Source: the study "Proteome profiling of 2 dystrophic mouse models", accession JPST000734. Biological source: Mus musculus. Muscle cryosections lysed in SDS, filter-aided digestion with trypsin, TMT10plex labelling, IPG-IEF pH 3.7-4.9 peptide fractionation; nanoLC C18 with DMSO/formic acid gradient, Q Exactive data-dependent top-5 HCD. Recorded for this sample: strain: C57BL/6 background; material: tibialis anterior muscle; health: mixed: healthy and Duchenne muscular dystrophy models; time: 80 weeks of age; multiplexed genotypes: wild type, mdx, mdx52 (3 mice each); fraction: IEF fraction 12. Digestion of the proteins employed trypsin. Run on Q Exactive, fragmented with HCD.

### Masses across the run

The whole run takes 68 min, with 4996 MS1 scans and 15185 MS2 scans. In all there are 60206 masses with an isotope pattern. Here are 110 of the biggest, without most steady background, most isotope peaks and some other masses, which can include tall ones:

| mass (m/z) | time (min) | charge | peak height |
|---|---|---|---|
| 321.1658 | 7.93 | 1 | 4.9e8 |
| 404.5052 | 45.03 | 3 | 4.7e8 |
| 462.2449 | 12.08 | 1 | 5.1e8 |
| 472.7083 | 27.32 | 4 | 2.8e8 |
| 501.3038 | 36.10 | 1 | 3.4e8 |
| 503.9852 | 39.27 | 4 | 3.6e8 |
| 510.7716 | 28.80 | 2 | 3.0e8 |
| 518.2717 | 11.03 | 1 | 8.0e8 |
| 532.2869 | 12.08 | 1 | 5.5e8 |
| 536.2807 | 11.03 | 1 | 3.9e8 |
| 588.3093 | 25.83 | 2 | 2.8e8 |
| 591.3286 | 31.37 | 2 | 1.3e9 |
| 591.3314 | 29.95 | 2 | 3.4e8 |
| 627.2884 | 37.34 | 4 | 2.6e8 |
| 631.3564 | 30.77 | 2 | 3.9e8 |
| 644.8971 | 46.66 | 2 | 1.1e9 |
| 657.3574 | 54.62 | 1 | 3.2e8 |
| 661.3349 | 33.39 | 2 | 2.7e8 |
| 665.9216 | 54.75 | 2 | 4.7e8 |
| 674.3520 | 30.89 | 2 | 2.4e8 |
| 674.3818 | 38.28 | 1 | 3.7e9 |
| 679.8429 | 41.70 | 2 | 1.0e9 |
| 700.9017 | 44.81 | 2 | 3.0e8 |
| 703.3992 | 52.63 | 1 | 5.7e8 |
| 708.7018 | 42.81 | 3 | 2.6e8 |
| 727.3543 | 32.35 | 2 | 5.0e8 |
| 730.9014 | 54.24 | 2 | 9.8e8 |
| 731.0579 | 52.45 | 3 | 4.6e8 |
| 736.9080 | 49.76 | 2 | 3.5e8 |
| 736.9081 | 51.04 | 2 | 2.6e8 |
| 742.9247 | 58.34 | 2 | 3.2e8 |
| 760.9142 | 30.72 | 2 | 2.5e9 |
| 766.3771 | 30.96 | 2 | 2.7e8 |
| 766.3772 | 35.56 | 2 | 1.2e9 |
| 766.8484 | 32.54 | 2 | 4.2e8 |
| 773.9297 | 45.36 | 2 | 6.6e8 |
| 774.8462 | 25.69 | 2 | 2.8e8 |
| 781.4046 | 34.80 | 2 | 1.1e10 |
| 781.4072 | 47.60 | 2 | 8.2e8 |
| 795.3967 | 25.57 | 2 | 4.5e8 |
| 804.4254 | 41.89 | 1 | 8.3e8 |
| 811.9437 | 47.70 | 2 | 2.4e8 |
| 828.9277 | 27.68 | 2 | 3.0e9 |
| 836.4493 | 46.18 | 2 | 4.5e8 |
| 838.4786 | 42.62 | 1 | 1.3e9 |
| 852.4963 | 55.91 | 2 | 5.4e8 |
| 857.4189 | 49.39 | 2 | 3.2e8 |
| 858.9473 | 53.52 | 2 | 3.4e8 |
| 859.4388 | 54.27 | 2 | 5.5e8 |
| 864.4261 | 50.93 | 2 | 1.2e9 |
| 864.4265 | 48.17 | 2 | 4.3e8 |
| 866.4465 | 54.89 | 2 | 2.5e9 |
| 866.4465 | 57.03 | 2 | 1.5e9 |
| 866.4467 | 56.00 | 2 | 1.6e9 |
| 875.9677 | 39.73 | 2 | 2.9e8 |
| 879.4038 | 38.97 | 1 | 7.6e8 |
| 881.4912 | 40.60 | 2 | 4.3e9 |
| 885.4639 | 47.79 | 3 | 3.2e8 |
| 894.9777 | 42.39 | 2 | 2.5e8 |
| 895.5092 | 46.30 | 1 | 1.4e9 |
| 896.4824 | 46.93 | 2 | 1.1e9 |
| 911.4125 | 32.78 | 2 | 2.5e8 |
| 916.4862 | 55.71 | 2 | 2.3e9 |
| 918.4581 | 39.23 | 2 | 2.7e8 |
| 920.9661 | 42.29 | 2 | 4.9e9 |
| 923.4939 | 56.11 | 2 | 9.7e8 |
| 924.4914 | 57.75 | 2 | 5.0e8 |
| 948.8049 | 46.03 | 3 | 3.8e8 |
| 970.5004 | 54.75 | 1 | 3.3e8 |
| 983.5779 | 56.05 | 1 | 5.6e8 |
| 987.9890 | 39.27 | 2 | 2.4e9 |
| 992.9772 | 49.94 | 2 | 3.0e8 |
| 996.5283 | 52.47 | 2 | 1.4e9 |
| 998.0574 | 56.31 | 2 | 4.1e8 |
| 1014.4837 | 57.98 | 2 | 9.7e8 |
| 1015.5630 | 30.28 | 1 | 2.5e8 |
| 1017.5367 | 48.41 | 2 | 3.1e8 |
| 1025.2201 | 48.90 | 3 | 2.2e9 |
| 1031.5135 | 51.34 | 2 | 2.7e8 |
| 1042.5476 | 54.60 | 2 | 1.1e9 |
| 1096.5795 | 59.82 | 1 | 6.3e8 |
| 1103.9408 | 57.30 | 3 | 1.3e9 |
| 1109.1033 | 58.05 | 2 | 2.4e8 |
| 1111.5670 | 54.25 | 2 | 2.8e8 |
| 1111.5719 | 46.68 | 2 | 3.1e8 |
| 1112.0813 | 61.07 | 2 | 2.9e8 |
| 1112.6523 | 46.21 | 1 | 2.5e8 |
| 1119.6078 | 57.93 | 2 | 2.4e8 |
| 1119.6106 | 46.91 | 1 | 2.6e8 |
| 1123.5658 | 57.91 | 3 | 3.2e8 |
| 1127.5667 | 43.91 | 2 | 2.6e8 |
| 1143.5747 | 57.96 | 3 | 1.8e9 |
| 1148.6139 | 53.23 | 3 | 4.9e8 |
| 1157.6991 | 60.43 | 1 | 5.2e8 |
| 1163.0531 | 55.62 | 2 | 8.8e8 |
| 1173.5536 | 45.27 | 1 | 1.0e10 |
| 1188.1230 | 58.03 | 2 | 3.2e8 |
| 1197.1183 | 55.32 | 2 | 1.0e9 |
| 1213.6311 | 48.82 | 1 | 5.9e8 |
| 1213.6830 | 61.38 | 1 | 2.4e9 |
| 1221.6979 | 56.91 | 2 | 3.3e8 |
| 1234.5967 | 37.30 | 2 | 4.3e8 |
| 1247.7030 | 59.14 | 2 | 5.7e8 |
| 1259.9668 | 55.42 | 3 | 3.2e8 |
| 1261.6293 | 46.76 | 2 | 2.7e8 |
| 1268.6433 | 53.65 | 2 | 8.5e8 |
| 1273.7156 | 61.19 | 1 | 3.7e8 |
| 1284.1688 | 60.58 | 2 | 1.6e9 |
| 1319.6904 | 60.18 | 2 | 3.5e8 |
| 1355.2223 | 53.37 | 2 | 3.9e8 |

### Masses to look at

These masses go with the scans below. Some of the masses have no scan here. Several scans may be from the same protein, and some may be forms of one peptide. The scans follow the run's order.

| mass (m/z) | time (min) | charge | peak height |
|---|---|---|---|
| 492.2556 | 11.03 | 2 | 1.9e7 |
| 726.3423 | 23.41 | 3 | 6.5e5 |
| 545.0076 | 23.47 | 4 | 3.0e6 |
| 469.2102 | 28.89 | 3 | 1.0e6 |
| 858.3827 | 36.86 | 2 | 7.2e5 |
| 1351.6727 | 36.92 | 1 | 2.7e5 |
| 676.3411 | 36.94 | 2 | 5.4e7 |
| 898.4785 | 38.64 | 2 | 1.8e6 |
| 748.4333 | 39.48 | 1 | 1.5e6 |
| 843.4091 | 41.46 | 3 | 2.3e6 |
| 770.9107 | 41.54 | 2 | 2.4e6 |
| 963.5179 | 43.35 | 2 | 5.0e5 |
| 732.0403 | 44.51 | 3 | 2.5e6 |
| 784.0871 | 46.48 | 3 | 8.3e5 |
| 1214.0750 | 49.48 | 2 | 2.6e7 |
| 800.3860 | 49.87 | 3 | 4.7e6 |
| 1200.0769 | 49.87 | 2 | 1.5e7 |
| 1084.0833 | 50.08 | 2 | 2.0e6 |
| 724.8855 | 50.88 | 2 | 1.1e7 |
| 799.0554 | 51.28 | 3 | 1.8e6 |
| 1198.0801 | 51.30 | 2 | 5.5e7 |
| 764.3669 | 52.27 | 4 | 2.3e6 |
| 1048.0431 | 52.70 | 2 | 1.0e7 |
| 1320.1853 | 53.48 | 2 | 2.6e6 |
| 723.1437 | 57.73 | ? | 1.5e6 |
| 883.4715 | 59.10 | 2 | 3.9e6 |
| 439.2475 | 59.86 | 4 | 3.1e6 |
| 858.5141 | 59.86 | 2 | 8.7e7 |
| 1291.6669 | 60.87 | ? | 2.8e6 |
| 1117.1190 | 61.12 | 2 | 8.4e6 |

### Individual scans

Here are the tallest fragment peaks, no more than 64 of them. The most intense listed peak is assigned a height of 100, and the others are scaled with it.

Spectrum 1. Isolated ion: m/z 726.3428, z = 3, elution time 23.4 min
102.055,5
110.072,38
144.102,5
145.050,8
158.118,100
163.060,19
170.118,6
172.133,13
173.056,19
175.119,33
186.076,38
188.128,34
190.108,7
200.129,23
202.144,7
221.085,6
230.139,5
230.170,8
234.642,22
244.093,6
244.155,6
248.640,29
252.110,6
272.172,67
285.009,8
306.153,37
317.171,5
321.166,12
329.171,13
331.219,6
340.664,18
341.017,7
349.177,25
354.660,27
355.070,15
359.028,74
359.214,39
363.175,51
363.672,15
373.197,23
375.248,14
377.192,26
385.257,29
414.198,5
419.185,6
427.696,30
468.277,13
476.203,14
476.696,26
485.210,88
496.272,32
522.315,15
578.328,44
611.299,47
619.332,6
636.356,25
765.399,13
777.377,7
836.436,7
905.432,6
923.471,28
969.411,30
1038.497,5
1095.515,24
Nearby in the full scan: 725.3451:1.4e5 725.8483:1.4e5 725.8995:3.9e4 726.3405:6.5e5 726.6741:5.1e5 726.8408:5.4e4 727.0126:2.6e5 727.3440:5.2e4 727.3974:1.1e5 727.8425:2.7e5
Peptide call: (+229.16)-EHDNEDLGDSAENHLPR
How sure: 99%
Source protein: Histidine-rich calcium-binding protein (Hrc, Q9WVE4)
Peak labels: 102.055 = imm. E; 110.072 = imm. H; 173.056 = internal-GD; 175.119 = y1; 230.170 = whole tag; 244.093 = internal-NE; 248.640 = b2++; 252.110 = internal-NH; 272.172 = y2; 306.153 = b3++; 331.219 = a1; 354.660 = b4-NH3++; 359.214 = b1; 363.175 = b4++; 385.257 = y3; 419.185 = b5-NH3++; 427.696 = b5++; 468.277 = a2; 476.203 = b6-H2O++; 476.696 = b6-NH3++; 485.210 = b6++; 496.272 = b2; 522.315 = y4; 611.299 = b3; 619.332 = y5-NH3; 636.356 = y5; 765.399 = y6; 836.436 = y7; 923.471 = y8; 969.411 = b6; 1038.497 = y9; 1095.515 = y10

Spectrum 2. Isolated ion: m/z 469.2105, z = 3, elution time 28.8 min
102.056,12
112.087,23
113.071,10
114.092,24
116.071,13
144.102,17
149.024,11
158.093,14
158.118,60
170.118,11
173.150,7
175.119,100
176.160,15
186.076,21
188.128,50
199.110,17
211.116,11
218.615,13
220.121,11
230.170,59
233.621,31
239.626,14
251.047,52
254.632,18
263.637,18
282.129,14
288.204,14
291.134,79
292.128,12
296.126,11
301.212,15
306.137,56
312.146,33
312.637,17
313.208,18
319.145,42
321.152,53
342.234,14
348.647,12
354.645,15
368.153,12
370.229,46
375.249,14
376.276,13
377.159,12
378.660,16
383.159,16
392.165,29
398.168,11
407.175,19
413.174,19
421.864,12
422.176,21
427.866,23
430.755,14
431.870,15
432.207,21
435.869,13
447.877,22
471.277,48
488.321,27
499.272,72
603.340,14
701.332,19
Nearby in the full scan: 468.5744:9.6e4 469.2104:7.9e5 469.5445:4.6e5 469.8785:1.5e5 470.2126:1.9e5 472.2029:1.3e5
Peptide call: (+229.16)-M(+15.99)GESDDSILR, carrying a calcium ion in place of two protons (+37.947 Da) at an undetermined site
How sure: 90%
Source protein: Small ribosomal subunit protein eS21 (Rps21, Q9CQR2)
Peak labels: 102.056 = imm. E; 112.087 = imm. R-NH3; 158.093 = y1-NH3; 175.119 = y1; 230.170 = whole tag; 288.204 = y2; 312.146 = y5-H2O++; 312.637 = y5-NH3++; 321.152 = y5++; 370.229 = b2-CH4SO; 378.660 = y6++; 413.174 = y7-H2O++; 422.176 = y7++; 447.877 = p-CH4SO+++; 488.321 = y4; 499.272 = b3-CH4SO; 701.332 = b5-CH4SO

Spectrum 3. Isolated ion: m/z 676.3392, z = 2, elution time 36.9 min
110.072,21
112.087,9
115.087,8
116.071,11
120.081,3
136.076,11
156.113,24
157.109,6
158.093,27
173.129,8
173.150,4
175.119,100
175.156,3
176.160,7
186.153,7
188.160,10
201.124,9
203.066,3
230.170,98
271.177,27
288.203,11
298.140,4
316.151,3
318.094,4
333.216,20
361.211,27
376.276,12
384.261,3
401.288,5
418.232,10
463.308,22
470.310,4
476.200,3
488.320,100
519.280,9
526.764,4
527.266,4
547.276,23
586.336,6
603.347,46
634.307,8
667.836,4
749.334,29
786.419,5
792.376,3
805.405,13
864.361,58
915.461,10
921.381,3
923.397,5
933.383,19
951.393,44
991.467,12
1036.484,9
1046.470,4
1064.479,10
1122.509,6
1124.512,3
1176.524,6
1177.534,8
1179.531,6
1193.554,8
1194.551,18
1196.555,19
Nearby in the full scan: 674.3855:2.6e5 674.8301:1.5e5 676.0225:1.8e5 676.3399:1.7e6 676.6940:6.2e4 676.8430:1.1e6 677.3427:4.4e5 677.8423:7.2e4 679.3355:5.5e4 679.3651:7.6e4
Relative to scan 2, the neutral mass is about 53.95 Da lighter. Recurring here: scan 2's y1, y2 and y4.
Peptide call: (+229.16)-MGESDDSILR
How sure: 99%
Source protein: Small ribosomal subunit protein eS21 (Rps21, Q9CQR2)
Peak labels: 112.087 = imm. R-NH3; 157.109 = y1-H2O; 158.093 = y1-NH3; 173.129 = internal-SI-CO; 175.119 = y1; 201.124 = internal-SI; 203.066 = internal-SD; 230.170 = whole tag; 271.177 = y2-NH3; 288.203 = y2; 298.140 = internal-DSI-H2O; 316.151 = internal-DSI; 318.094 = internal-SDD; 333.216 = a1; 361.211 = b1; 384.261 = y3-NH3; 401.288 = y3; 418.232 = b2; 470.310 = y4-H2O; 488.320 = y4; 519.280 = a3; 547.276 = b3; 603.347 = y5; 634.307 = b4; 749.334 = b5; 805.405 = y7; 864.361 = b6; 923.397 = a7; 933.383 = b7-H2O; 951.393 = b7; 991.467 = y9; 1036.484 = a8; 1046.470 = b8-H2O; 1064.479 = b8

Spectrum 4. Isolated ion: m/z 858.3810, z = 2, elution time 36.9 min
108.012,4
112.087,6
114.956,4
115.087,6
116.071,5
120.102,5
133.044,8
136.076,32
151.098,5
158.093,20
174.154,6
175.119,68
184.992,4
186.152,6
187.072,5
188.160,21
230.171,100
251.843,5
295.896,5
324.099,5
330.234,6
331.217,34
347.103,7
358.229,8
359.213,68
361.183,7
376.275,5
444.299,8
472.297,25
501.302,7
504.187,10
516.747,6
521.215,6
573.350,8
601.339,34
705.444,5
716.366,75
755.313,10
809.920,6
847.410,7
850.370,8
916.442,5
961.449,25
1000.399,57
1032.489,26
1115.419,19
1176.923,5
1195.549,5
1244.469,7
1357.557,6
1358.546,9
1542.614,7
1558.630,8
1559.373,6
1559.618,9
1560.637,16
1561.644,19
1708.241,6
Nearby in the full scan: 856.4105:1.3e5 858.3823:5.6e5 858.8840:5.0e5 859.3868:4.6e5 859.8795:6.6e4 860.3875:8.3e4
Peptide call: (+229.16)-Q(+0.98)LEDMNAYC(+57.02)GER
How sure: 99%
Source protein: Myosin-binding protein C, slow-type (Mybpc1, Q6P6L5)
Peak labels: 112.087 = imm. R-NH3; 133.044 = imm. C(cam); 136.076 = imm. Y; 158.093 = y1-NH3; 175.119 = y1; 187.072 = internal-GE; 230.171 = whole tag; 324.099 = internal-YC(+57.02); 331.217 = a1; 347.103 = internal-C(+57.02)GE; 359.213 = b1; 361.183 = y3; 444.299 = a2; 472.297 = b2; 504.187 = y4-NH3; 521.215 = y4; 573.350 = a3; 601.339 = b3; 716.366 = b4; 755.313 = y6; 847.410 = b5; 961.449 = b6; 1000.399 = y8; 1032.489 = b7; 1115.419 = y9; 1195.549 = b8; 1244.469 = y10; 1357.557 = y11

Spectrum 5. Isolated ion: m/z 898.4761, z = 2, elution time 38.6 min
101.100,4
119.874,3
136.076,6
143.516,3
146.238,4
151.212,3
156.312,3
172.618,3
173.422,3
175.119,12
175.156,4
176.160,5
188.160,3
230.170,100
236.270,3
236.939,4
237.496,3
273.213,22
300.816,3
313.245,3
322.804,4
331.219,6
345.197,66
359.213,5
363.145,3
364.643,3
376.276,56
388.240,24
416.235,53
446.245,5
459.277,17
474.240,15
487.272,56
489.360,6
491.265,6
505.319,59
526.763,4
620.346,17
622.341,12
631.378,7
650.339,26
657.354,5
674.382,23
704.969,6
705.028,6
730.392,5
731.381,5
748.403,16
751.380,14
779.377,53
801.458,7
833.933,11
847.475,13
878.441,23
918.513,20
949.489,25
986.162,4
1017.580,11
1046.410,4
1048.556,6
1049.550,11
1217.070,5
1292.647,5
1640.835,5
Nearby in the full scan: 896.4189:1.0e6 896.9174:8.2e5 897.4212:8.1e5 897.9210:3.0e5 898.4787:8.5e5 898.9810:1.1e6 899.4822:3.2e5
Peptide call: (+229.16)-DAAYEVAVQDEK(+229.16)
How sure: 99%
Source protein: Myosin-binding protein C, fast-type (Mybpc2, Q5XKE0)
Peak labels: 136.076 = imm. Y; 230.170 = whole tag; 345.197 = b1; 376.276 = y1; 388.240 = a2; 416.235 = b2; 459.277 = a3; 487.272 = b3; 505.319 = y2; 620.346 = y3; 622.341 = a4; 650.339 = b4; 730.392 = y4-H2O; 731.381 = y4-NH3; 748.403 = y4; 751.380 = a5; 779.377 = b5; 847.475 = y5; 878.441 = b6; 918.513 = y6; 949.489 = b7; 1017.580 = y7; 1048.556 = b8

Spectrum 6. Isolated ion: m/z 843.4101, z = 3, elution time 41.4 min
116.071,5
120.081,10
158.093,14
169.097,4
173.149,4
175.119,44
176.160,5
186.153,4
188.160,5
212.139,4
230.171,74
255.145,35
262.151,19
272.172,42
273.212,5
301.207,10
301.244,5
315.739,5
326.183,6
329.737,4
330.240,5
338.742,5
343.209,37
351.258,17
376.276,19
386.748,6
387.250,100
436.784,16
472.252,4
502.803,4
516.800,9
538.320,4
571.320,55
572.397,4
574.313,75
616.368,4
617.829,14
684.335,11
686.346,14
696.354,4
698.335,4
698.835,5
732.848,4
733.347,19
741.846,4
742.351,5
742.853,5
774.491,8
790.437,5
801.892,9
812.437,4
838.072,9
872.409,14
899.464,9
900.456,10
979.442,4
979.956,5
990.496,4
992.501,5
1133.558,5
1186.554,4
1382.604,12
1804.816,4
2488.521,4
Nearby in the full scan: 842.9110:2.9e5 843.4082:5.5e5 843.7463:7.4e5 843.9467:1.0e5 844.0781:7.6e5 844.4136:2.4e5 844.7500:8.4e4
Peptide call: none found

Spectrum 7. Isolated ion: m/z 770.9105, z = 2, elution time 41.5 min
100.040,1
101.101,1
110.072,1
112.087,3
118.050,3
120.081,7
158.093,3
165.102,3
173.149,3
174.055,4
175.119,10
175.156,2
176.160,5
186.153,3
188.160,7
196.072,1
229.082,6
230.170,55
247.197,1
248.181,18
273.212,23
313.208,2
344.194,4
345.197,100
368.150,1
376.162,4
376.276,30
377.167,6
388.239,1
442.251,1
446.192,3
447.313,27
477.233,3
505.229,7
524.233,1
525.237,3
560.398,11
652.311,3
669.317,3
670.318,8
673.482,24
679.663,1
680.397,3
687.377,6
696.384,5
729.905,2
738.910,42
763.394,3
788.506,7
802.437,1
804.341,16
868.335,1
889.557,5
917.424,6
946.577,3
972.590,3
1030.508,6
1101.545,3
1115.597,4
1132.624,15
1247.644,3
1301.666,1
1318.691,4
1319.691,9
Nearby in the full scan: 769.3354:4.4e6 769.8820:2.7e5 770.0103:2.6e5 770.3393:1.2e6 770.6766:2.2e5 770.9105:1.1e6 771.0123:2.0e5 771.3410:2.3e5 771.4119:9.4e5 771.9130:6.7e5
Peptide call: (+229.16)-N(+0.98)C(+57.02)M(+15.99)TDLLAK(+229.16)
How sure: 99%
Source protein: Receptor expression-enhancing protein (Reep5, G3X8R0)
Peak labels: 230.170 = whole tag; 345.197 = b1; 376.276 = y1; 447.313 = y2; 477.233 = a2; 505.229 = b2; 560.398 = y3; 673.482 = y4; 738.910 = p-CH4SO++; 788.506 = y5; 804.341 = b5-CH4SO; 868.335 = b5; 889.557 = y6; 917.424 = b6-CH4SO; 972.590 = y7-CH4SO; 1030.508 = b7-CH4SO; 1101.545 = b8-CH4SO; 1132.624 = y8-CH4SO

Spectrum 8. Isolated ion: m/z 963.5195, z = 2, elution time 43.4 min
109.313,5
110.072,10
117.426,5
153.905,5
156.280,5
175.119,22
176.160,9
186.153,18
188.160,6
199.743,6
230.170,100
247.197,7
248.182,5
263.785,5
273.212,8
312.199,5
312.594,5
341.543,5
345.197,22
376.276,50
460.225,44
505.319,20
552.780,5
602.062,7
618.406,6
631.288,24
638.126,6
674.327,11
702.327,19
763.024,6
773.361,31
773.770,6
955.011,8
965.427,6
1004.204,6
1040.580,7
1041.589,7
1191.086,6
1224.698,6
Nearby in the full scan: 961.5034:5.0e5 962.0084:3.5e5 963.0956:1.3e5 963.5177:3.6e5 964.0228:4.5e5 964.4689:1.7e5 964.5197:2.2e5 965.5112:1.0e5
Peptide call: (+229.16)-DDGNAAITGYTIQ(+0.98)K(+229.16)
How sure: 99%
Source protein: Myosin-binding protein C, slow-type (Mybpc1, Q6P6L5)
Peak labels: 230.170 = whole tag; 345.197 = b1; 376.276 = y1; 460.225 = b2; 505.319 = y2; 618.406 = y3; 631.288 = b4; 674.327 = a5; 702.327 = b5; 773.361 = b6; 955.011 = p-NH3++; 1040.580 = y7; 1041.589 = y7 M+1; 1224.698 = y9

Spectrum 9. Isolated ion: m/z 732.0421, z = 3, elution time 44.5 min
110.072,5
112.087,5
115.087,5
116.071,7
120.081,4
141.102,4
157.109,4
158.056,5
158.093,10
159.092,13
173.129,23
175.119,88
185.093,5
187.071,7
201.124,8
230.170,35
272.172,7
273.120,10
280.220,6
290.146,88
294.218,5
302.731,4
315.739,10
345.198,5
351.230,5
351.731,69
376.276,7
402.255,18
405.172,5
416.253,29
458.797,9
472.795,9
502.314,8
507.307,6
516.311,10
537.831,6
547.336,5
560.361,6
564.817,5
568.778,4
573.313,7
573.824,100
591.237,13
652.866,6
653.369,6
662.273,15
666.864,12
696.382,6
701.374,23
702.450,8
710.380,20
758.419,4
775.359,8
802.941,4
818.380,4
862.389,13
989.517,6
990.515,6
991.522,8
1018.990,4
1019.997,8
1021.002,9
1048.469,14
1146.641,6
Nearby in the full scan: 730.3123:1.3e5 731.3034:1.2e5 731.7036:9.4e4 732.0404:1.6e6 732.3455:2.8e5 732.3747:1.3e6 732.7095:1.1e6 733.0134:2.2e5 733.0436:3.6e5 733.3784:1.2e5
Peptide call: (+229.16)-K(+229.16)DELSDWSLAGEDDR
How sure: 99%
Source protein: RNA-binding protein FXR1 (Fxr1, Q61584)
Peak labels: 112.087 = imm. R-NH3; 157.109 = y1-H2O; 158.093 = y1-NH3; 159.092 = imm. W; 173.129 = internal-LS-CO; 175.119 = y1; 187.071 = internal-GE; 201.124 = internal-LS; 230.170 = whole tag; 273.120 = y2-NH3; 290.146 = y2; 294.218 = b1++; 351.731 = b2++; 405.172 = y3; 416.253 = b3++; 472.795 = b4++; 507.307 = b5-H2O++; 516.311 = b5++; 564.817 = b6-H2O++; 573.824 = b6++; 591.237 = y5; 662.273 = y6; 666.864 = b7++; 701.374 = b8-H2O++; 702.450 = b2; 710.380 = b8++; 775.359 = y7; 862.389 = y8; 1048.469 = y9; 1146.641 = b6

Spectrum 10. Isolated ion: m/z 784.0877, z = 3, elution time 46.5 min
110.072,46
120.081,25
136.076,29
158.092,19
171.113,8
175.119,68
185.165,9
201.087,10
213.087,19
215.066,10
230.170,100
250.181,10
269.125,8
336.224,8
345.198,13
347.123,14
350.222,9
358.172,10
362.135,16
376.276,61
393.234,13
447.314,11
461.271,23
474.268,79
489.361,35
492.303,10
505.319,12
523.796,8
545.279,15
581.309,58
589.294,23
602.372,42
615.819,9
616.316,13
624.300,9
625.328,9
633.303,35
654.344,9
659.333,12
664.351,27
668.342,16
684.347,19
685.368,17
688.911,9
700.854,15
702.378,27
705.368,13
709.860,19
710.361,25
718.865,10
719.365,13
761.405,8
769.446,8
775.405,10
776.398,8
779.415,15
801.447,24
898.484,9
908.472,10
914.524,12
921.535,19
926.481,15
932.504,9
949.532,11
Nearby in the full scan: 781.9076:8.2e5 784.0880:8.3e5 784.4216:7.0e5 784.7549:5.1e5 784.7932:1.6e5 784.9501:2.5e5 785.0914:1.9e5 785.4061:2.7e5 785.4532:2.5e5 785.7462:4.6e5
Peptide call: (+229.16)-IRAESYPDSSTLVIDVAER
How sure: 99%
Source protein: Myosin-binding protein C, slow-type (Mybpc1, Q6P6L5)
Peak labels: 136.076 = imm. Y; 158.092 = y1-NH3; 171.113 = internal-VA; 175.119 = y1; 201.087 = internal-AE; 213.087 = internal-PD; 230.170 = whole tag; 250.181 = b2++; 350.222 = b4++; 358.172 = y3-NH3; 474.268 = y4; 523.796 = b7++; 581.309 = b8++; 589.294 = y5; 615.819 = b9-H2O++; 616.316 = b9-NH3++; 659.333 = b10-H2O++; 668.342 = b10++; 702.378 = y6; 709.860 = b11-H2O++; 710.361 = b11-H2O++ M+1; 718.865 = b11++; 719.365 = b11++ M+1; 769.446 = b5-NH3; 775.405 = b12++; 801.447 = y7; 914.524 = y8; 921.535 = a6; 932.504 = b6-NH3; 949.532 = b6

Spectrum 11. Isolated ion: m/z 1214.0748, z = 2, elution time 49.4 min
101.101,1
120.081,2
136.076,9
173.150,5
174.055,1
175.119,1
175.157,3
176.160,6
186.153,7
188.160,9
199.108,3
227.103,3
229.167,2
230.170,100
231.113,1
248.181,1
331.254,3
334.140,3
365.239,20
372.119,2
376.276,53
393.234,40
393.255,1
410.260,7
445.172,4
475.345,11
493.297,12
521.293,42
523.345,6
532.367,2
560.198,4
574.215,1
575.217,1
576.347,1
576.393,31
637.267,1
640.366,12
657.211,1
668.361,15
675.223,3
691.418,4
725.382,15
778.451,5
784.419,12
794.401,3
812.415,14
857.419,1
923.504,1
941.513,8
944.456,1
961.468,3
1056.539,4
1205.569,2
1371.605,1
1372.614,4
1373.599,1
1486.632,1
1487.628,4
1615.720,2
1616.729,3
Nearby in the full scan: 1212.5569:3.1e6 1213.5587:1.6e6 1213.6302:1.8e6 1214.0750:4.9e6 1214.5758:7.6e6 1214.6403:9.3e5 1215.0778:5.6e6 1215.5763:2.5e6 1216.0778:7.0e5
Peptide call: (+229.16)-YQFGSPEW(+31.99)DDYSDTVK(+229.16)
How sure: 85%
Source protein: Phosphorylase b kinase gamma catalytic chain, skeletal muscle/heart isoform (Phkg1, P07934)
Peak labels: 120.081 = imm. F; 136.076 = imm. Y; 199.108 = internal-PE-CO; 227.103 = internal-PE; 230.170 = whole tag; 365.239 = a1; 376.276 = y1; 393.234 = b1; 445.172 = internal-PEW(+31.99); 475.345 = y2; 493.297 = a2; 521.293 = b2; 560.198 = internal-PEW(+31.99)D; 576.393 = y3; 640.366 = a3; 668.361 = b3; 675.223 = internal-PEW(+31.99)DD; 691.418 = y4; 725.382 = b4; 778.451 = y5; 784.419 = a5; 794.401 = b5-H2O; 812.415 = b5; 923.504 = y6-H2O; 941.513 = y6; 1056.539 = y7; 1205.569 = p-NH3++; 1371.605 = b9; 1372.614 = y9-NH3; 1486.632 = b10; 1615.720 = y11; 1616.729 = y11 M+1

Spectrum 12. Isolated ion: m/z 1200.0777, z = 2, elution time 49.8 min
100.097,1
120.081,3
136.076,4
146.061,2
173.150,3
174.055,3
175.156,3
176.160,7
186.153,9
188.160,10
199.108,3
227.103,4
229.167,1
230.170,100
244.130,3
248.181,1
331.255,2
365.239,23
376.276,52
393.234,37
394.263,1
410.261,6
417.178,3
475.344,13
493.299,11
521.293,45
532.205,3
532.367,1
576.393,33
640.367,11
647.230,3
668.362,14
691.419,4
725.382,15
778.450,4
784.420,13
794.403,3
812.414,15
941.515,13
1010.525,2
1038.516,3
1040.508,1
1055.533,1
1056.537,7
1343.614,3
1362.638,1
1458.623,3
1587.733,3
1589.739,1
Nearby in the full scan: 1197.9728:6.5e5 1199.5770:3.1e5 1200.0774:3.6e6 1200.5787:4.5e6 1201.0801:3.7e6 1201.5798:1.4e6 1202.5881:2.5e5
Against scan 11, the neutral mass is about 27.99 Da lighter. The peaks in common include that scan's b5, y1, y2, y3, y4, y5, y6 and y7. Moved by the same mass: that scan's b9 to 1343.614, y11 to 1587.733.
Peptide call: (+229.16)-YQFGSPEW(+3.99)DDYSDTVK(+229.16)
How sure: 85%
Source protein: Phosphorylase b kinase gamma catalytic chain, skeletal muscle/heart isoform (Phkg1, P07934)
Peak labels: 120.081 = imm. F; 136.076 = imm. Y; 199.108 = internal-PE-CO; 227.103 = internal-PE; 230.170 = whole tag; 365.239 = a1; 376.276 = y1; 393.234 = b1; 417.178 = internal-PEW(+3.99); 475.344 = y2; 493.299 = a2; 521.293 = b2; 532.205 = internal-PEW(+3.99)D; 576.393 = y3; 640.367 = a3; 647.230 = internal-PEW(+3.99)DD; 668.362 = b3; 691.419 = y4; 725.382 = b4; 778.450 = y5; 784.420 = a5; 794.403 = b5-H2O; 812.414 = b5; 941.515 = y6; 1038.516 = b7; 1056.537 = y7; 1343.614 = b9; 1587.733 = y11

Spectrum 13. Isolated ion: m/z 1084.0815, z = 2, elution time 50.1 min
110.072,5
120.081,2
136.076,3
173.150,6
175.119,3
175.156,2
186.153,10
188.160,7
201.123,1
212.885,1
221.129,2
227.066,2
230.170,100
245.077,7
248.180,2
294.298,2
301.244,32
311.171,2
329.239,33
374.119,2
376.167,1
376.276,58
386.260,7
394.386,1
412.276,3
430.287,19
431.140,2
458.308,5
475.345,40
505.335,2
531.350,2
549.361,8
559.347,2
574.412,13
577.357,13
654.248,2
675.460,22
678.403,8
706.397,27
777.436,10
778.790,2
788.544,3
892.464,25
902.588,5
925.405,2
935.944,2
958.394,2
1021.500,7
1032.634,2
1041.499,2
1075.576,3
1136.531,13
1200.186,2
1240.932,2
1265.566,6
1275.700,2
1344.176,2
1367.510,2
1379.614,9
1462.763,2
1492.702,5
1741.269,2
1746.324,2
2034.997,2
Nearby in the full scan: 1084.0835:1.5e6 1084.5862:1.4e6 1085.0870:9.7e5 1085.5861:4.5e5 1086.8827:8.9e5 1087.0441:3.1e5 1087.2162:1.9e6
Peptide call: (+229.16)-VTFEADEN(+0.98)ENITVVK(+229.16)
How sure: 99%
Source protein: MICOS complex subunit Mic19 (Chchd3, Q9CRB9)
Peak labels: 120.081 = imm. F; 201.123 = internal-TV; 227.066 = internal-DE-H2O; 230.170 = whole tag; 245.077 = internal-DE; 301.244 = a1; 329.239 = b1; 374.119 = internal-EN(+0.98)E; 376.276 = y1; 412.276 = b2-H2O; 430.287 = b2; 431.140 = internal-ADEN(+0.98); 475.345 = y2; 549.361 = a3; 559.347 = b3-H2O; 574.412 = y3; 577.357 = b3; 675.460 = y4; 678.403 = a4; 706.397 = b4; 777.436 = b5; 788.544 = y5; 892.464 = b6; 902.588 = y6; 1021.500 = b7; 1075.576 = p-NH3++; 1136.531 = b8; 1265.566 = b9; 1275.700 = y9; 1379.614 = b10; 1492.702 = b11

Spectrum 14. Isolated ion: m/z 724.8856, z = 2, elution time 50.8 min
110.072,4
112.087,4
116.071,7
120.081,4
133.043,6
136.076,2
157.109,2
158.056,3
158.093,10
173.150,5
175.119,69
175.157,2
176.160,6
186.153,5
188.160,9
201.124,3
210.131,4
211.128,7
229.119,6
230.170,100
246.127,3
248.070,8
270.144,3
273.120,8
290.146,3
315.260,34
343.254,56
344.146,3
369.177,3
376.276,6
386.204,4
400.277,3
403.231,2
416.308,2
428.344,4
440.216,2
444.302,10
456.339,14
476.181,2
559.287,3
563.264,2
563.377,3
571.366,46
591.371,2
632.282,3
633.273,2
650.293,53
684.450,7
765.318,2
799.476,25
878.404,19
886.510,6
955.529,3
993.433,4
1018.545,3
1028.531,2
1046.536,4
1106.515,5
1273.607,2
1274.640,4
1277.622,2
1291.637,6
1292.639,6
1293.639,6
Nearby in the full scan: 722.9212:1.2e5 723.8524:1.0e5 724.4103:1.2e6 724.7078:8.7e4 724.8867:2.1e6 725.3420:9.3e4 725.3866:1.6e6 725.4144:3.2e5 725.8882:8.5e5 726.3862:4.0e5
Peptide call: (+229.16)-LIDLDSC(+57.02)IDR
How sure: 99%
Source protein: Bis(5'-adenosyl)-triphosphatase enpp4 (Enpp4, Q8BTJ4)
Peak labels: 112.087 = imm. R-NH3; 133.043 = imm. C(cam); 157.109 = y1-H2O; 158.093 = y1-NH3; 175.119 = y1; 201.124 = internal-ID-CO; 229.119 = internal-ID; 230.170 = whole tag; 248.070 = internal-SC(+57.02); 273.120 = y2-NH3; 290.146 = y2; 315.260 = a1; 343.254 = b1; 344.146 = internal-DLD; 386.204 = y3-NH3; 403.231 = y3; 428.344 = a2; 456.339 = b2; 476.181 = internal-LDSC(+57.02); 563.264 = y4; 571.366 = b3; 632.282 = y5-H2O; 650.293 = y5; 684.450 = b4; 765.318 = y6; 799.476 = b5; 878.404 = y7; 886.510 = b6; 993.433 = y8; 1018.545 = a7; 1028.531 = b7-H2O; 1046.536 = b7; 1106.515 = y9; 1274.640 = b9

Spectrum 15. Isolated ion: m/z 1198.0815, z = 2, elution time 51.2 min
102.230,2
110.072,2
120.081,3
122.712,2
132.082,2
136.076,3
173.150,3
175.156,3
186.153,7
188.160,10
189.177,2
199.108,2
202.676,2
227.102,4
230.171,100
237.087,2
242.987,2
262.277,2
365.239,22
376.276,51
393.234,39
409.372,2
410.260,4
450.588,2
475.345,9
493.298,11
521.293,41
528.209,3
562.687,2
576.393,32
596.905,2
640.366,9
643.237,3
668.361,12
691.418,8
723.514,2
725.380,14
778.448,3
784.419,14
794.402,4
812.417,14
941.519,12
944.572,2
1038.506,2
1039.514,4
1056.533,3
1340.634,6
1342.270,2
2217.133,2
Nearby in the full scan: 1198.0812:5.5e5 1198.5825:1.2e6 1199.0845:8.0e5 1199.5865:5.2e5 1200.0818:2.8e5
Compared with scan 12, this peptide measures about 3.99 Da lighter. The peaks in common include that scan's b7, y1, y2, y3, y4, y5, y6 and y7.
Peptide call: (+229.16)-YQFGSPEWDDYSDTVK(+229.16)
How sure: 99%
Source protein: Phosphorylase b kinase gamma catalytic chain, skeletal muscle/heart isoform (Phkg1, P07934)
Peak labels: 120.081 = imm. F; 136.076 = imm. Y; 199.108 = internal-PE-CO; 227.102 = internal-PE; 230.171 = whole tag; 365.239 = a1; 376.276 = y1; 393.234 = b1; 475.345 = y2; 493.298 = a2; 521.293 = b2; 528.209 = internal-PEWD; 576.393 = y3; 640.366 = a3; 643.237 = internal-PEWDD; 668.361 = b3; 691.418 = y4; 725.380 = b4; 778.448 = y5; 784.419 = a5; 794.402 = b5-H2O; 812.417 = b5; 941.519 = y6; 1038.506 = b7; 1039.514 = y7-NH3; 1056.533 = y7; 1340.634 = y9-NH3

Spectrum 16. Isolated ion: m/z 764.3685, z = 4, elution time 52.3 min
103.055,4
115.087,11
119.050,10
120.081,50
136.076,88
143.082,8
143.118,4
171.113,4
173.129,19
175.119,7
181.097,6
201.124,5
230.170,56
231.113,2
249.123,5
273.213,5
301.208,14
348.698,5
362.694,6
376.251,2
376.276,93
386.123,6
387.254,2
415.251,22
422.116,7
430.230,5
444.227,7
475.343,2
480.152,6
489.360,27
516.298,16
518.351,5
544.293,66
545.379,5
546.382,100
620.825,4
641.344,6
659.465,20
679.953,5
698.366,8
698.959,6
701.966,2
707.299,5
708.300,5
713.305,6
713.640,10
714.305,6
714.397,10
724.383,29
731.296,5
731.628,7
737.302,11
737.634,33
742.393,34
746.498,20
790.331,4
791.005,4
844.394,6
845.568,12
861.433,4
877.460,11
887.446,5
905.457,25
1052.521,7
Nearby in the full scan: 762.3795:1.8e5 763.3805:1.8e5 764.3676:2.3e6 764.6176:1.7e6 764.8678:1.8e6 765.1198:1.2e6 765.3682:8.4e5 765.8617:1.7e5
Peptide call: (+229.16)-ANEPTYFTVDC(+57.02)SEAGQGDVSIGIK(+229.16) with a calcium ion in place of two protons (+37.947 Da) (unlocalised)
How sure: 90%
Source protein: Filamin-C (Flnc, Q8VHX6)
Peak labels: 120.081 = imm. F; 136.076 = imm. Y; 143.118 = internal-IG-CO; 171.113 = internal-IG; 173.129 = internal-TV-CO; 201.124 = internal-TV; 230.170 = whole tag; 231.113 = internal-FT-H2O; 249.123 = internal-FT; 273.213 = a1; 301.208 = b1; 376.276 = y1; 387.254 = a2; 415.251 = b2; 489.360 = y2; 516.298 = a3; 544.293 = b3; 546.382 = y3; 620.825 = y10++; 641.344 = b4; 659.465 = y4; 714.397 = a5; 724.383 = b5-H2O; 742.393 = b5; 746.498 = y5; 844.394 = y14++; 845.568 = y6; 877.460 = a6; 887.446 = b6-H2O; 905.457 = b6; 1052.521 = b7

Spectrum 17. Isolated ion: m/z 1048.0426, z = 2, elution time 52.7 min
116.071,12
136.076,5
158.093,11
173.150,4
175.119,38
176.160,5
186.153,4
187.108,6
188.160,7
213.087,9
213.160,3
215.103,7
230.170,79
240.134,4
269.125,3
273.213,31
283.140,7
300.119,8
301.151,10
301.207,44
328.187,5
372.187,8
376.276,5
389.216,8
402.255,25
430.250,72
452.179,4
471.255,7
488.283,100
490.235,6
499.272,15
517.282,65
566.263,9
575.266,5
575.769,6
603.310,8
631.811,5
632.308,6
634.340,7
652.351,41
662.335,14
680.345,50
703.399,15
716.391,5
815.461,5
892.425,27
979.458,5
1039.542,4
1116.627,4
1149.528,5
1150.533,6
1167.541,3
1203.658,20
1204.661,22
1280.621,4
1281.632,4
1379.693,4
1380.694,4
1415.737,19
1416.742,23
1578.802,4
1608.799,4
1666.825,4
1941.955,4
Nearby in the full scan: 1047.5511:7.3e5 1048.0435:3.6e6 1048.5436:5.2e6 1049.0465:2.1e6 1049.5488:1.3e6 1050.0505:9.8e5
Peptide call: (+229.16)-AESYPDSSTLVIDVAE(+14.02)R
How sure: 90%
Source protein: Myosin-binding protein C, slow-type (Mybpc1, Q6P6L5)
Peak labels: 136.076 = imm. Y; 158.093 = y1-NH3; 175.119 = y1; 187.108 = internal-DV-CO; 213.087 = internal-PD; 213.160 = internal-LV; 215.103 = internal-DV; 230.170 = whole tag; 273.213 = a1; 300.119 = internal-PDS; 301.151 = y2-NH3; 301.207 = b1; 328.187 = internal-VID; 372.187 = y3-NH3; 389.216 = y3; 402.255 = a2; 430.250 = b2; 471.255 = y4-NH3; 488.283 = y4; 499.272 = b3-H2O; 517.282 = b3; 603.310 = y5; 652.351 = a4; 662.335 = b4-H2O; 680.345 = b4; 716.391 = y6; 815.461 = y7; 892.425 = b6; 979.458 = b7; 1116.627 = y10; 1149.528 = b9-H2O; 1150.533 = b9-H2O M+1; 1167.541 = b9; 1203.658 = y11; 1204.661 = y11 M+1; 1280.621 = b10; 1281.632 = b10 M+1; 1379.693 = b11; 1380.694 = b11 M+1; 1415.737 = y13; 1416.742 = y13 M+1; 1578.802 = y14

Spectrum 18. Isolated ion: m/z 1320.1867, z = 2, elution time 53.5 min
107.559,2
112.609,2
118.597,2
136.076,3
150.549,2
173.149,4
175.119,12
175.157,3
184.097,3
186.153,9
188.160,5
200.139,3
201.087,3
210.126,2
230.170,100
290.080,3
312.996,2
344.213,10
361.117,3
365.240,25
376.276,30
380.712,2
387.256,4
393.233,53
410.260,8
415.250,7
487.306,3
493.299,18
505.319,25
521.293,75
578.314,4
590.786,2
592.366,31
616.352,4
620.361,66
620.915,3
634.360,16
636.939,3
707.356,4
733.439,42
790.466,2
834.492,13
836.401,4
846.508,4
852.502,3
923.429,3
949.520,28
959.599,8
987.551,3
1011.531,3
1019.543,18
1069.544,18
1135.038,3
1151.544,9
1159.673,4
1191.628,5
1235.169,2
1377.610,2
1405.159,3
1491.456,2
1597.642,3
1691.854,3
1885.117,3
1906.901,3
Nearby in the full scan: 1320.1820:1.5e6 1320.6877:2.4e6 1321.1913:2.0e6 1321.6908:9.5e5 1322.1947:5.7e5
Peptide call: (+229.16)-YQVITN(+0.98)GGQC(+57.02)EAELIVEEK(+229.16)
How sure: 98%
Source protein: Myosin-binding protein C, fast-type (Mybpc2, Q5XKE0)
Peak labels: 136.076 = imm. Y; 201.087 = internal-EA; 230.170 = whole tag; 290.080 = internal-C(+57.02)E; 361.117 = internal-C(+57.02)EA; 365.240 = a1; 376.276 = y1; 393.233 = b1; 487.306 = y2-H2O; 493.299 = a2; 505.319 = y2; 521.293 = b2; 592.366 = a3; 616.352 = y3-H2O; 620.361 = b3; 634.360 = y3; 733.439 = b4; 834.492 = b5; 846.508 = y5; 949.520 = b6; 959.599 = y6; 1159.673 = y8; 1191.628 = b9

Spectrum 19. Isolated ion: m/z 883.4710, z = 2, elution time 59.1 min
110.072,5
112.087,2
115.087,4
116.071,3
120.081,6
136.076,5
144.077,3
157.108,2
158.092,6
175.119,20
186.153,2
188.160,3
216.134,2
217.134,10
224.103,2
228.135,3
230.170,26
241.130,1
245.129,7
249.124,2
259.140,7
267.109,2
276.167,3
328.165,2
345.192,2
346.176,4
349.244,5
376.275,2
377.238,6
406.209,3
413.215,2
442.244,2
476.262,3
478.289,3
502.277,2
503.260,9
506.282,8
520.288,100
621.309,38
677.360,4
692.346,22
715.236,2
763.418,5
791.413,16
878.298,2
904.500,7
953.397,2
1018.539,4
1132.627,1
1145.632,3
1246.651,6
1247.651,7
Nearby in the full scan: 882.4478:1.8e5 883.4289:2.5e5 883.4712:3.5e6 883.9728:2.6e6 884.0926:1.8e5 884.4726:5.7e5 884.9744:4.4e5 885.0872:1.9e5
Peptide call: (+229.16)-FEDAVINLDPFTR
How sure: 99%
Source protein: Vacuolar protein sorting 13D (Vps13d, B1ART2)
Peak labels: 112.087 = imm. R-NH3; 120.081 = imm. F; 157.108 = y1-H2O; 158.092 = y1-NH3; 175.119 = y1; 217.134 = internal-PF-CO; 228.135 = internal-IN; 230.170 = whole tag; 245.129 = internal-PF; 249.124 = internal-FT; 259.140 = y2-NH3; 276.167 = y2; 328.165 = internal-PFT-H2O; 346.176 = internal-PFT; 349.244 = a1; 377.238 = b1; 406.209 = y3-NH3; 478.289 = a2; 502.277 = y4-H2O; 503.260 = y4-NH3; 506.282 = b2; 520.288 = y4; 621.309 = b3; 692.346 = b4; 763.418 = a5; 791.413 = b5; 904.500 = b6; 1018.539 = b7; 1145.632 = y10; 1246.651 = b9; 1247.651 = b9 M+1

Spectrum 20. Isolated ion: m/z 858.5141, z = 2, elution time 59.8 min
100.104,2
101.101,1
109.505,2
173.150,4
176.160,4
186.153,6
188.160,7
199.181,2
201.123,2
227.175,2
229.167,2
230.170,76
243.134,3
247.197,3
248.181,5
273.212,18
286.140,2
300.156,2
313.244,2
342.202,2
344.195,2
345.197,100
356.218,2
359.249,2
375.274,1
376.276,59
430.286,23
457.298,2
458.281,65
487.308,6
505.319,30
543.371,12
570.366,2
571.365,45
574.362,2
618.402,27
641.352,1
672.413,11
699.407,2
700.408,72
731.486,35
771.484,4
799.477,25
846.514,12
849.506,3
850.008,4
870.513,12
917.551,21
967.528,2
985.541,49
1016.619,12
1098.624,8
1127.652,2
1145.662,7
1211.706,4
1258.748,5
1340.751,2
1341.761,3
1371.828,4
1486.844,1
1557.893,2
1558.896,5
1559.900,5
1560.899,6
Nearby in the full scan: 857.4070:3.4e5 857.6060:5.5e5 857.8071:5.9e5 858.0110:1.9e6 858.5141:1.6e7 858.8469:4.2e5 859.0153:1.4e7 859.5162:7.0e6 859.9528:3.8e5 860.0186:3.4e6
Peptide call: (+229.16)-DLLEVADILEK(+229.16)
How sure: 99%
Source protein: GrpE protein homolog 1, mitochondrial (Grpel1, Q99LP6)
Peak labels: 199.181 = internal-LL-CO; 227.175 = internal-LL; 230.170 = whole tag; 243.134 = internal-LE; 286.140 = internal-VAD; 300.156 = internal-EVA; 342.202 = internal-LEV; 345.197 = b1; 356.218 = internal-LLE; 359.249 = y1-NH3; 376.276 = y1; 430.286 = a2; 458.281 = b2; 487.308 = y2-H2O; 505.319 = y2; 543.371 = a3; 571.365 = b3; 618.402 = y3; 672.413 = a4; 700.408 = b4; 731.486 = y4; 771.484 = a5; 799.477 = b5; 846.514 = y5; 849.506 = p-H2O++; 850.008 = p-NH3++; 870.513 = b6; 917.551 = y6; 967.528 = b7-H2O; 985.541 = b7; 1016.619 = y7; 1098.624 = b8; 1127.652 = y8-H2O; 1145.662 = y8; 1211.706 = b9; 1258.748 = y9; 1340.751 = b10; 1341.761 = b10 M+1; 1371.828 = y10

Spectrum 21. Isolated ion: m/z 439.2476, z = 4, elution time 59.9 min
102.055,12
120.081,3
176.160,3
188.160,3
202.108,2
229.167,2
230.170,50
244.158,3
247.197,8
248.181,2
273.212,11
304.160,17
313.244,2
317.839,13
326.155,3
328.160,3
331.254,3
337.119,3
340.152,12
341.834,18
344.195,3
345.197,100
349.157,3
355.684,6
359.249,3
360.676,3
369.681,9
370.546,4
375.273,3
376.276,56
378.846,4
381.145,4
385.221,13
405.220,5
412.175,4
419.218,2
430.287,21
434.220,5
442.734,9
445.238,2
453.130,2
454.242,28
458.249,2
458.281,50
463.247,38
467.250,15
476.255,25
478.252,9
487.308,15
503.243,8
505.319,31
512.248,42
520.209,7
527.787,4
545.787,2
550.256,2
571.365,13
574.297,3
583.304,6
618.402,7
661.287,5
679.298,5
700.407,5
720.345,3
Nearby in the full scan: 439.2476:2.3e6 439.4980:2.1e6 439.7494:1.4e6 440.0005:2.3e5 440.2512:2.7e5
Against scan 20, this peptide measures about 37.95 Da heavier. Shared peaks include scan 20's b1, b2, b3, b4, y1, y2 and y3.
Peptide call: (+229.16)-DLLEVADILEK(+229.16) plus a calcium ion in place of two protons (+37.947 Da), site not determined
How sure: 90%
Source protein: GrpE protein homolog 1, mitochondrial (Grpel1, Q99LP6)
Peak labels: 102.055 = imm. E; 230.170 = whole tag; 244.158 = y2-H2O++; 345.197 = b1; 359.249 = y1-NH3; 376.276 = y1; 430.287 = a2; 434.220 = y5-NH3++; 442.734 = y5++; 453.130 = internal-EVAD(+37.95); 458.281 = b2; 478.252 = y6++; 487.308 = y2-H2O; 505.319 = y2; 527.787 = y7++; 571.365 = b3; 583.304 = y8-H2O++; 618.402 = y3; 700.407 = b4

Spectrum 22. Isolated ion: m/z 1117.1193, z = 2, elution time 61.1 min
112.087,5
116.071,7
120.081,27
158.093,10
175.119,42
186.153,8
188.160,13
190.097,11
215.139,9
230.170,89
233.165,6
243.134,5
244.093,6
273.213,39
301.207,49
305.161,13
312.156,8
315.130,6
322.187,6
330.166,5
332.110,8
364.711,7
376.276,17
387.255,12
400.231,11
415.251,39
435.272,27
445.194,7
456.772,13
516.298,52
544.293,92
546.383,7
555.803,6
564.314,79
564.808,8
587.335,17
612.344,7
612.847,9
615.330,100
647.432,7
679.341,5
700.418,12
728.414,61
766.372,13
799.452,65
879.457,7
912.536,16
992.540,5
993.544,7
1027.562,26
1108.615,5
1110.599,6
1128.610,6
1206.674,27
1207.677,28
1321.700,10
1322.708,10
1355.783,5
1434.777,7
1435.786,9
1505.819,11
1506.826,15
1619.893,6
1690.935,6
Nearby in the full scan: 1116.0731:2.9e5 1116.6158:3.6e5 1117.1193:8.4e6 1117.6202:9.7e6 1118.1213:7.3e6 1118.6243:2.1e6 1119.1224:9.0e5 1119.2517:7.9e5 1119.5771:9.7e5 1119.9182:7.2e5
Peptide call: (+229.16)-ANEALAIDTLLISDELFR
How sure: 99%
Source protein: Protein pelota homolog (Pelo, Q80X73)
Peak labels: 112.087 = imm. R-NH3; 120.081 = imm. F; 158.093 = y1-NH3; 175.119 = y1; 215.139 = internal-TL; 230.170 = whole tag; 243.134 = internal-EL; 244.093 = internal-NE; 273.213 = a1; 301.207 = b1; 305.161 = y2-NH3; 312.156 = internal-IDT-H2O; 315.130 = internal-NEA; 322.187 = y2; 330.166 = internal-IDT; 332.110 = internal-SDE; 387.255 = a2; 415.251 = b2; 435.272 = y3; 445.194 = internal-ISDE; 516.298 = a3; 544.293 = b3; 564.314 = y4; 587.335 = a4; 615.330 = b4; 679.341 = y5; 700.418 = a5; 728.414 = b5; 766.372 = y6; 799.452 = b6; 879.457 = y7; 912.536 = b7; 992.540 = y8; 1027.562 = b8; 1110.599 = b9-H2O; 1128.610 = b9; 1206.674 = y10; 1207.677 = y10 M+1; 1321.700 = y11; 1322.708 = y11 M+1; 1434.777 = y12; 1435.786 = y12 M+1; 1505.819 = y13; 1506.826 = y13 M+1

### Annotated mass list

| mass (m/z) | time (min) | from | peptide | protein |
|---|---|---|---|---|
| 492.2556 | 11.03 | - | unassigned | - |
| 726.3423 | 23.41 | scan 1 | (+229.16)-EHDNEDLGDSAENHLPR | Hrc |
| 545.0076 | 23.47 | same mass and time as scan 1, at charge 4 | (+229.16)-EHDNEDLGDSAENHLPR | Hrc |
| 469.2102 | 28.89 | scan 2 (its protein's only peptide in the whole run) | (+229.16)-M(+15.99)GESDDSILR and a calcium ion in place of two protons (+37.947 Da), position not fixed by the fragments | Rps21 (rests on one peptide) |
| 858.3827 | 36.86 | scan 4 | (+229.16)-Q(+0.98)LEDMNAYC(+57.02)GER | Mybpc1 |
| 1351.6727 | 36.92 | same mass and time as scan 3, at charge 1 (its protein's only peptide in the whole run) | (+229.16)-MGESDDSILR | Rps21 (rests on one peptide) |
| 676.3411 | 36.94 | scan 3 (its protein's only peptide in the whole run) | (+229.16)-MGESDDSILR | Rps21 (rests on one peptide) |
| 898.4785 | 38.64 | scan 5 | (+229.16)-DAAYEVAVQDEK(+229.16) | Mybpc2 |
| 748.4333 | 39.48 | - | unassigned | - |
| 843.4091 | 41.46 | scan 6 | unassigned | - |
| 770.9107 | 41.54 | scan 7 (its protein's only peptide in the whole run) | (+229.16)-N(+0.98)C(+57.02)M(+15.99)TDLLAK(+229.16) | Reep5 (rests on one peptide) |
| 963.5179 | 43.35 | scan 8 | (+229.16)-DDGNAAITGYTIQ(+0.98)K(+229.16) | Mybpc1 |
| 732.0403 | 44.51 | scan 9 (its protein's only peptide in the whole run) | (+229.16)-K(+229.16)DELSDWSLAGEDDR | Fxr1 (rests on one peptide) |
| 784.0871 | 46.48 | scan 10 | (+229.16)-IRAESYPDSSTLVIDVAER | Mybpc1 |
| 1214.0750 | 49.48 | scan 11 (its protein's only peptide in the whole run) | (+229.16)-YQFGSPEW(+31.99)DDYSDTVK(+229.16) | Phkg1 (rests on one peptide) |
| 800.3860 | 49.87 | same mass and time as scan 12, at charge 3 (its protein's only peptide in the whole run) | (+229.16)-YQFGSPEW(+3.99)DDYSDTVK(+229.16) | Phkg1 (rests on one peptide) |
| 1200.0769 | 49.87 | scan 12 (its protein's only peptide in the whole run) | (+229.16)-YQFGSPEW(+3.99)DDYSDTVK(+229.16) | Phkg1 (rests on one peptide) |
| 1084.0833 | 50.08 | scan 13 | (+229.16)-VTFEADEN(+0.98)ENITVVK(+229.16) | Chchd3 |
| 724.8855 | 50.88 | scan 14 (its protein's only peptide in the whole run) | (+229.16)-LIDLDSC(+57.02)IDR | Enpp4 (rests on one peptide) |
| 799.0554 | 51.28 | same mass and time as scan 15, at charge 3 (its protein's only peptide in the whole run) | (+229.16)-YQFGSPEWDDYSDTVK(+229.16) | Phkg1 (rests on one peptide) |
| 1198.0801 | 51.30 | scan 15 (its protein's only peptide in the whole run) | (+229.16)-YQFGSPEWDDYSDTVK(+229.16) | Phkg1 (rests on one peptide) |
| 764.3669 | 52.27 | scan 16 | (+229.16)-ANEPTYFTVDC(+57.02)SEAGQGDVSIGIK(+229.16) and a calcium ion in place of two protons (+37.947 Da), position not fixed by the fragments | Flnc |
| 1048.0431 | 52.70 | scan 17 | (+229.16)-AESYPDSSTLVIDVAE(+14.02)R | Mybpc1 |
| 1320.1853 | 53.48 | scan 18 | (+229.16)-YQVITN(+0.98)GGQC(+57.02)EAELIVEEK(+229.16) | Mybpc2 |
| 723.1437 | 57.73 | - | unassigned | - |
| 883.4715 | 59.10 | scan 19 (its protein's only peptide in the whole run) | (+229.16)-FEDAVINLDPFTR | Vps13d (rests on one peptide) |
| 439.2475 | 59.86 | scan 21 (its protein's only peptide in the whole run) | (+229.16)-DLLEVADILEK(+229.16) + a calcium ion in place of two protons (+37.947 Da) (site open) | Grpel1 (rests on one peptide) |
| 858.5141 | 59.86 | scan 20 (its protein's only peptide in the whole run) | (+229.16)-DLLEVADILEK(+229.16) | Grpel1 (rests on one peptide) |
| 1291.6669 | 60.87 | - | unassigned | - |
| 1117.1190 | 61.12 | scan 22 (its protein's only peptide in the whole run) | (+229.16)-ANEALAIDTLLISDELFR | Pelo (rests on one peptide) |

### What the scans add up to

- Scans 4, 8, 10 and 17: 4 peptides of Myosin-binding protein C, slow-type (Mybpc1, Q6P6L5). These scans cover residues 348-359, 574-592 and 940-953 of its 1124 residues.
- Scans 5 and 18: 2 peptides of Myosin-binding protein C, fast-type (Mybpc2, Q5XKE0). These scans cover residues 318-329 and 414-432 of its 1136 residues.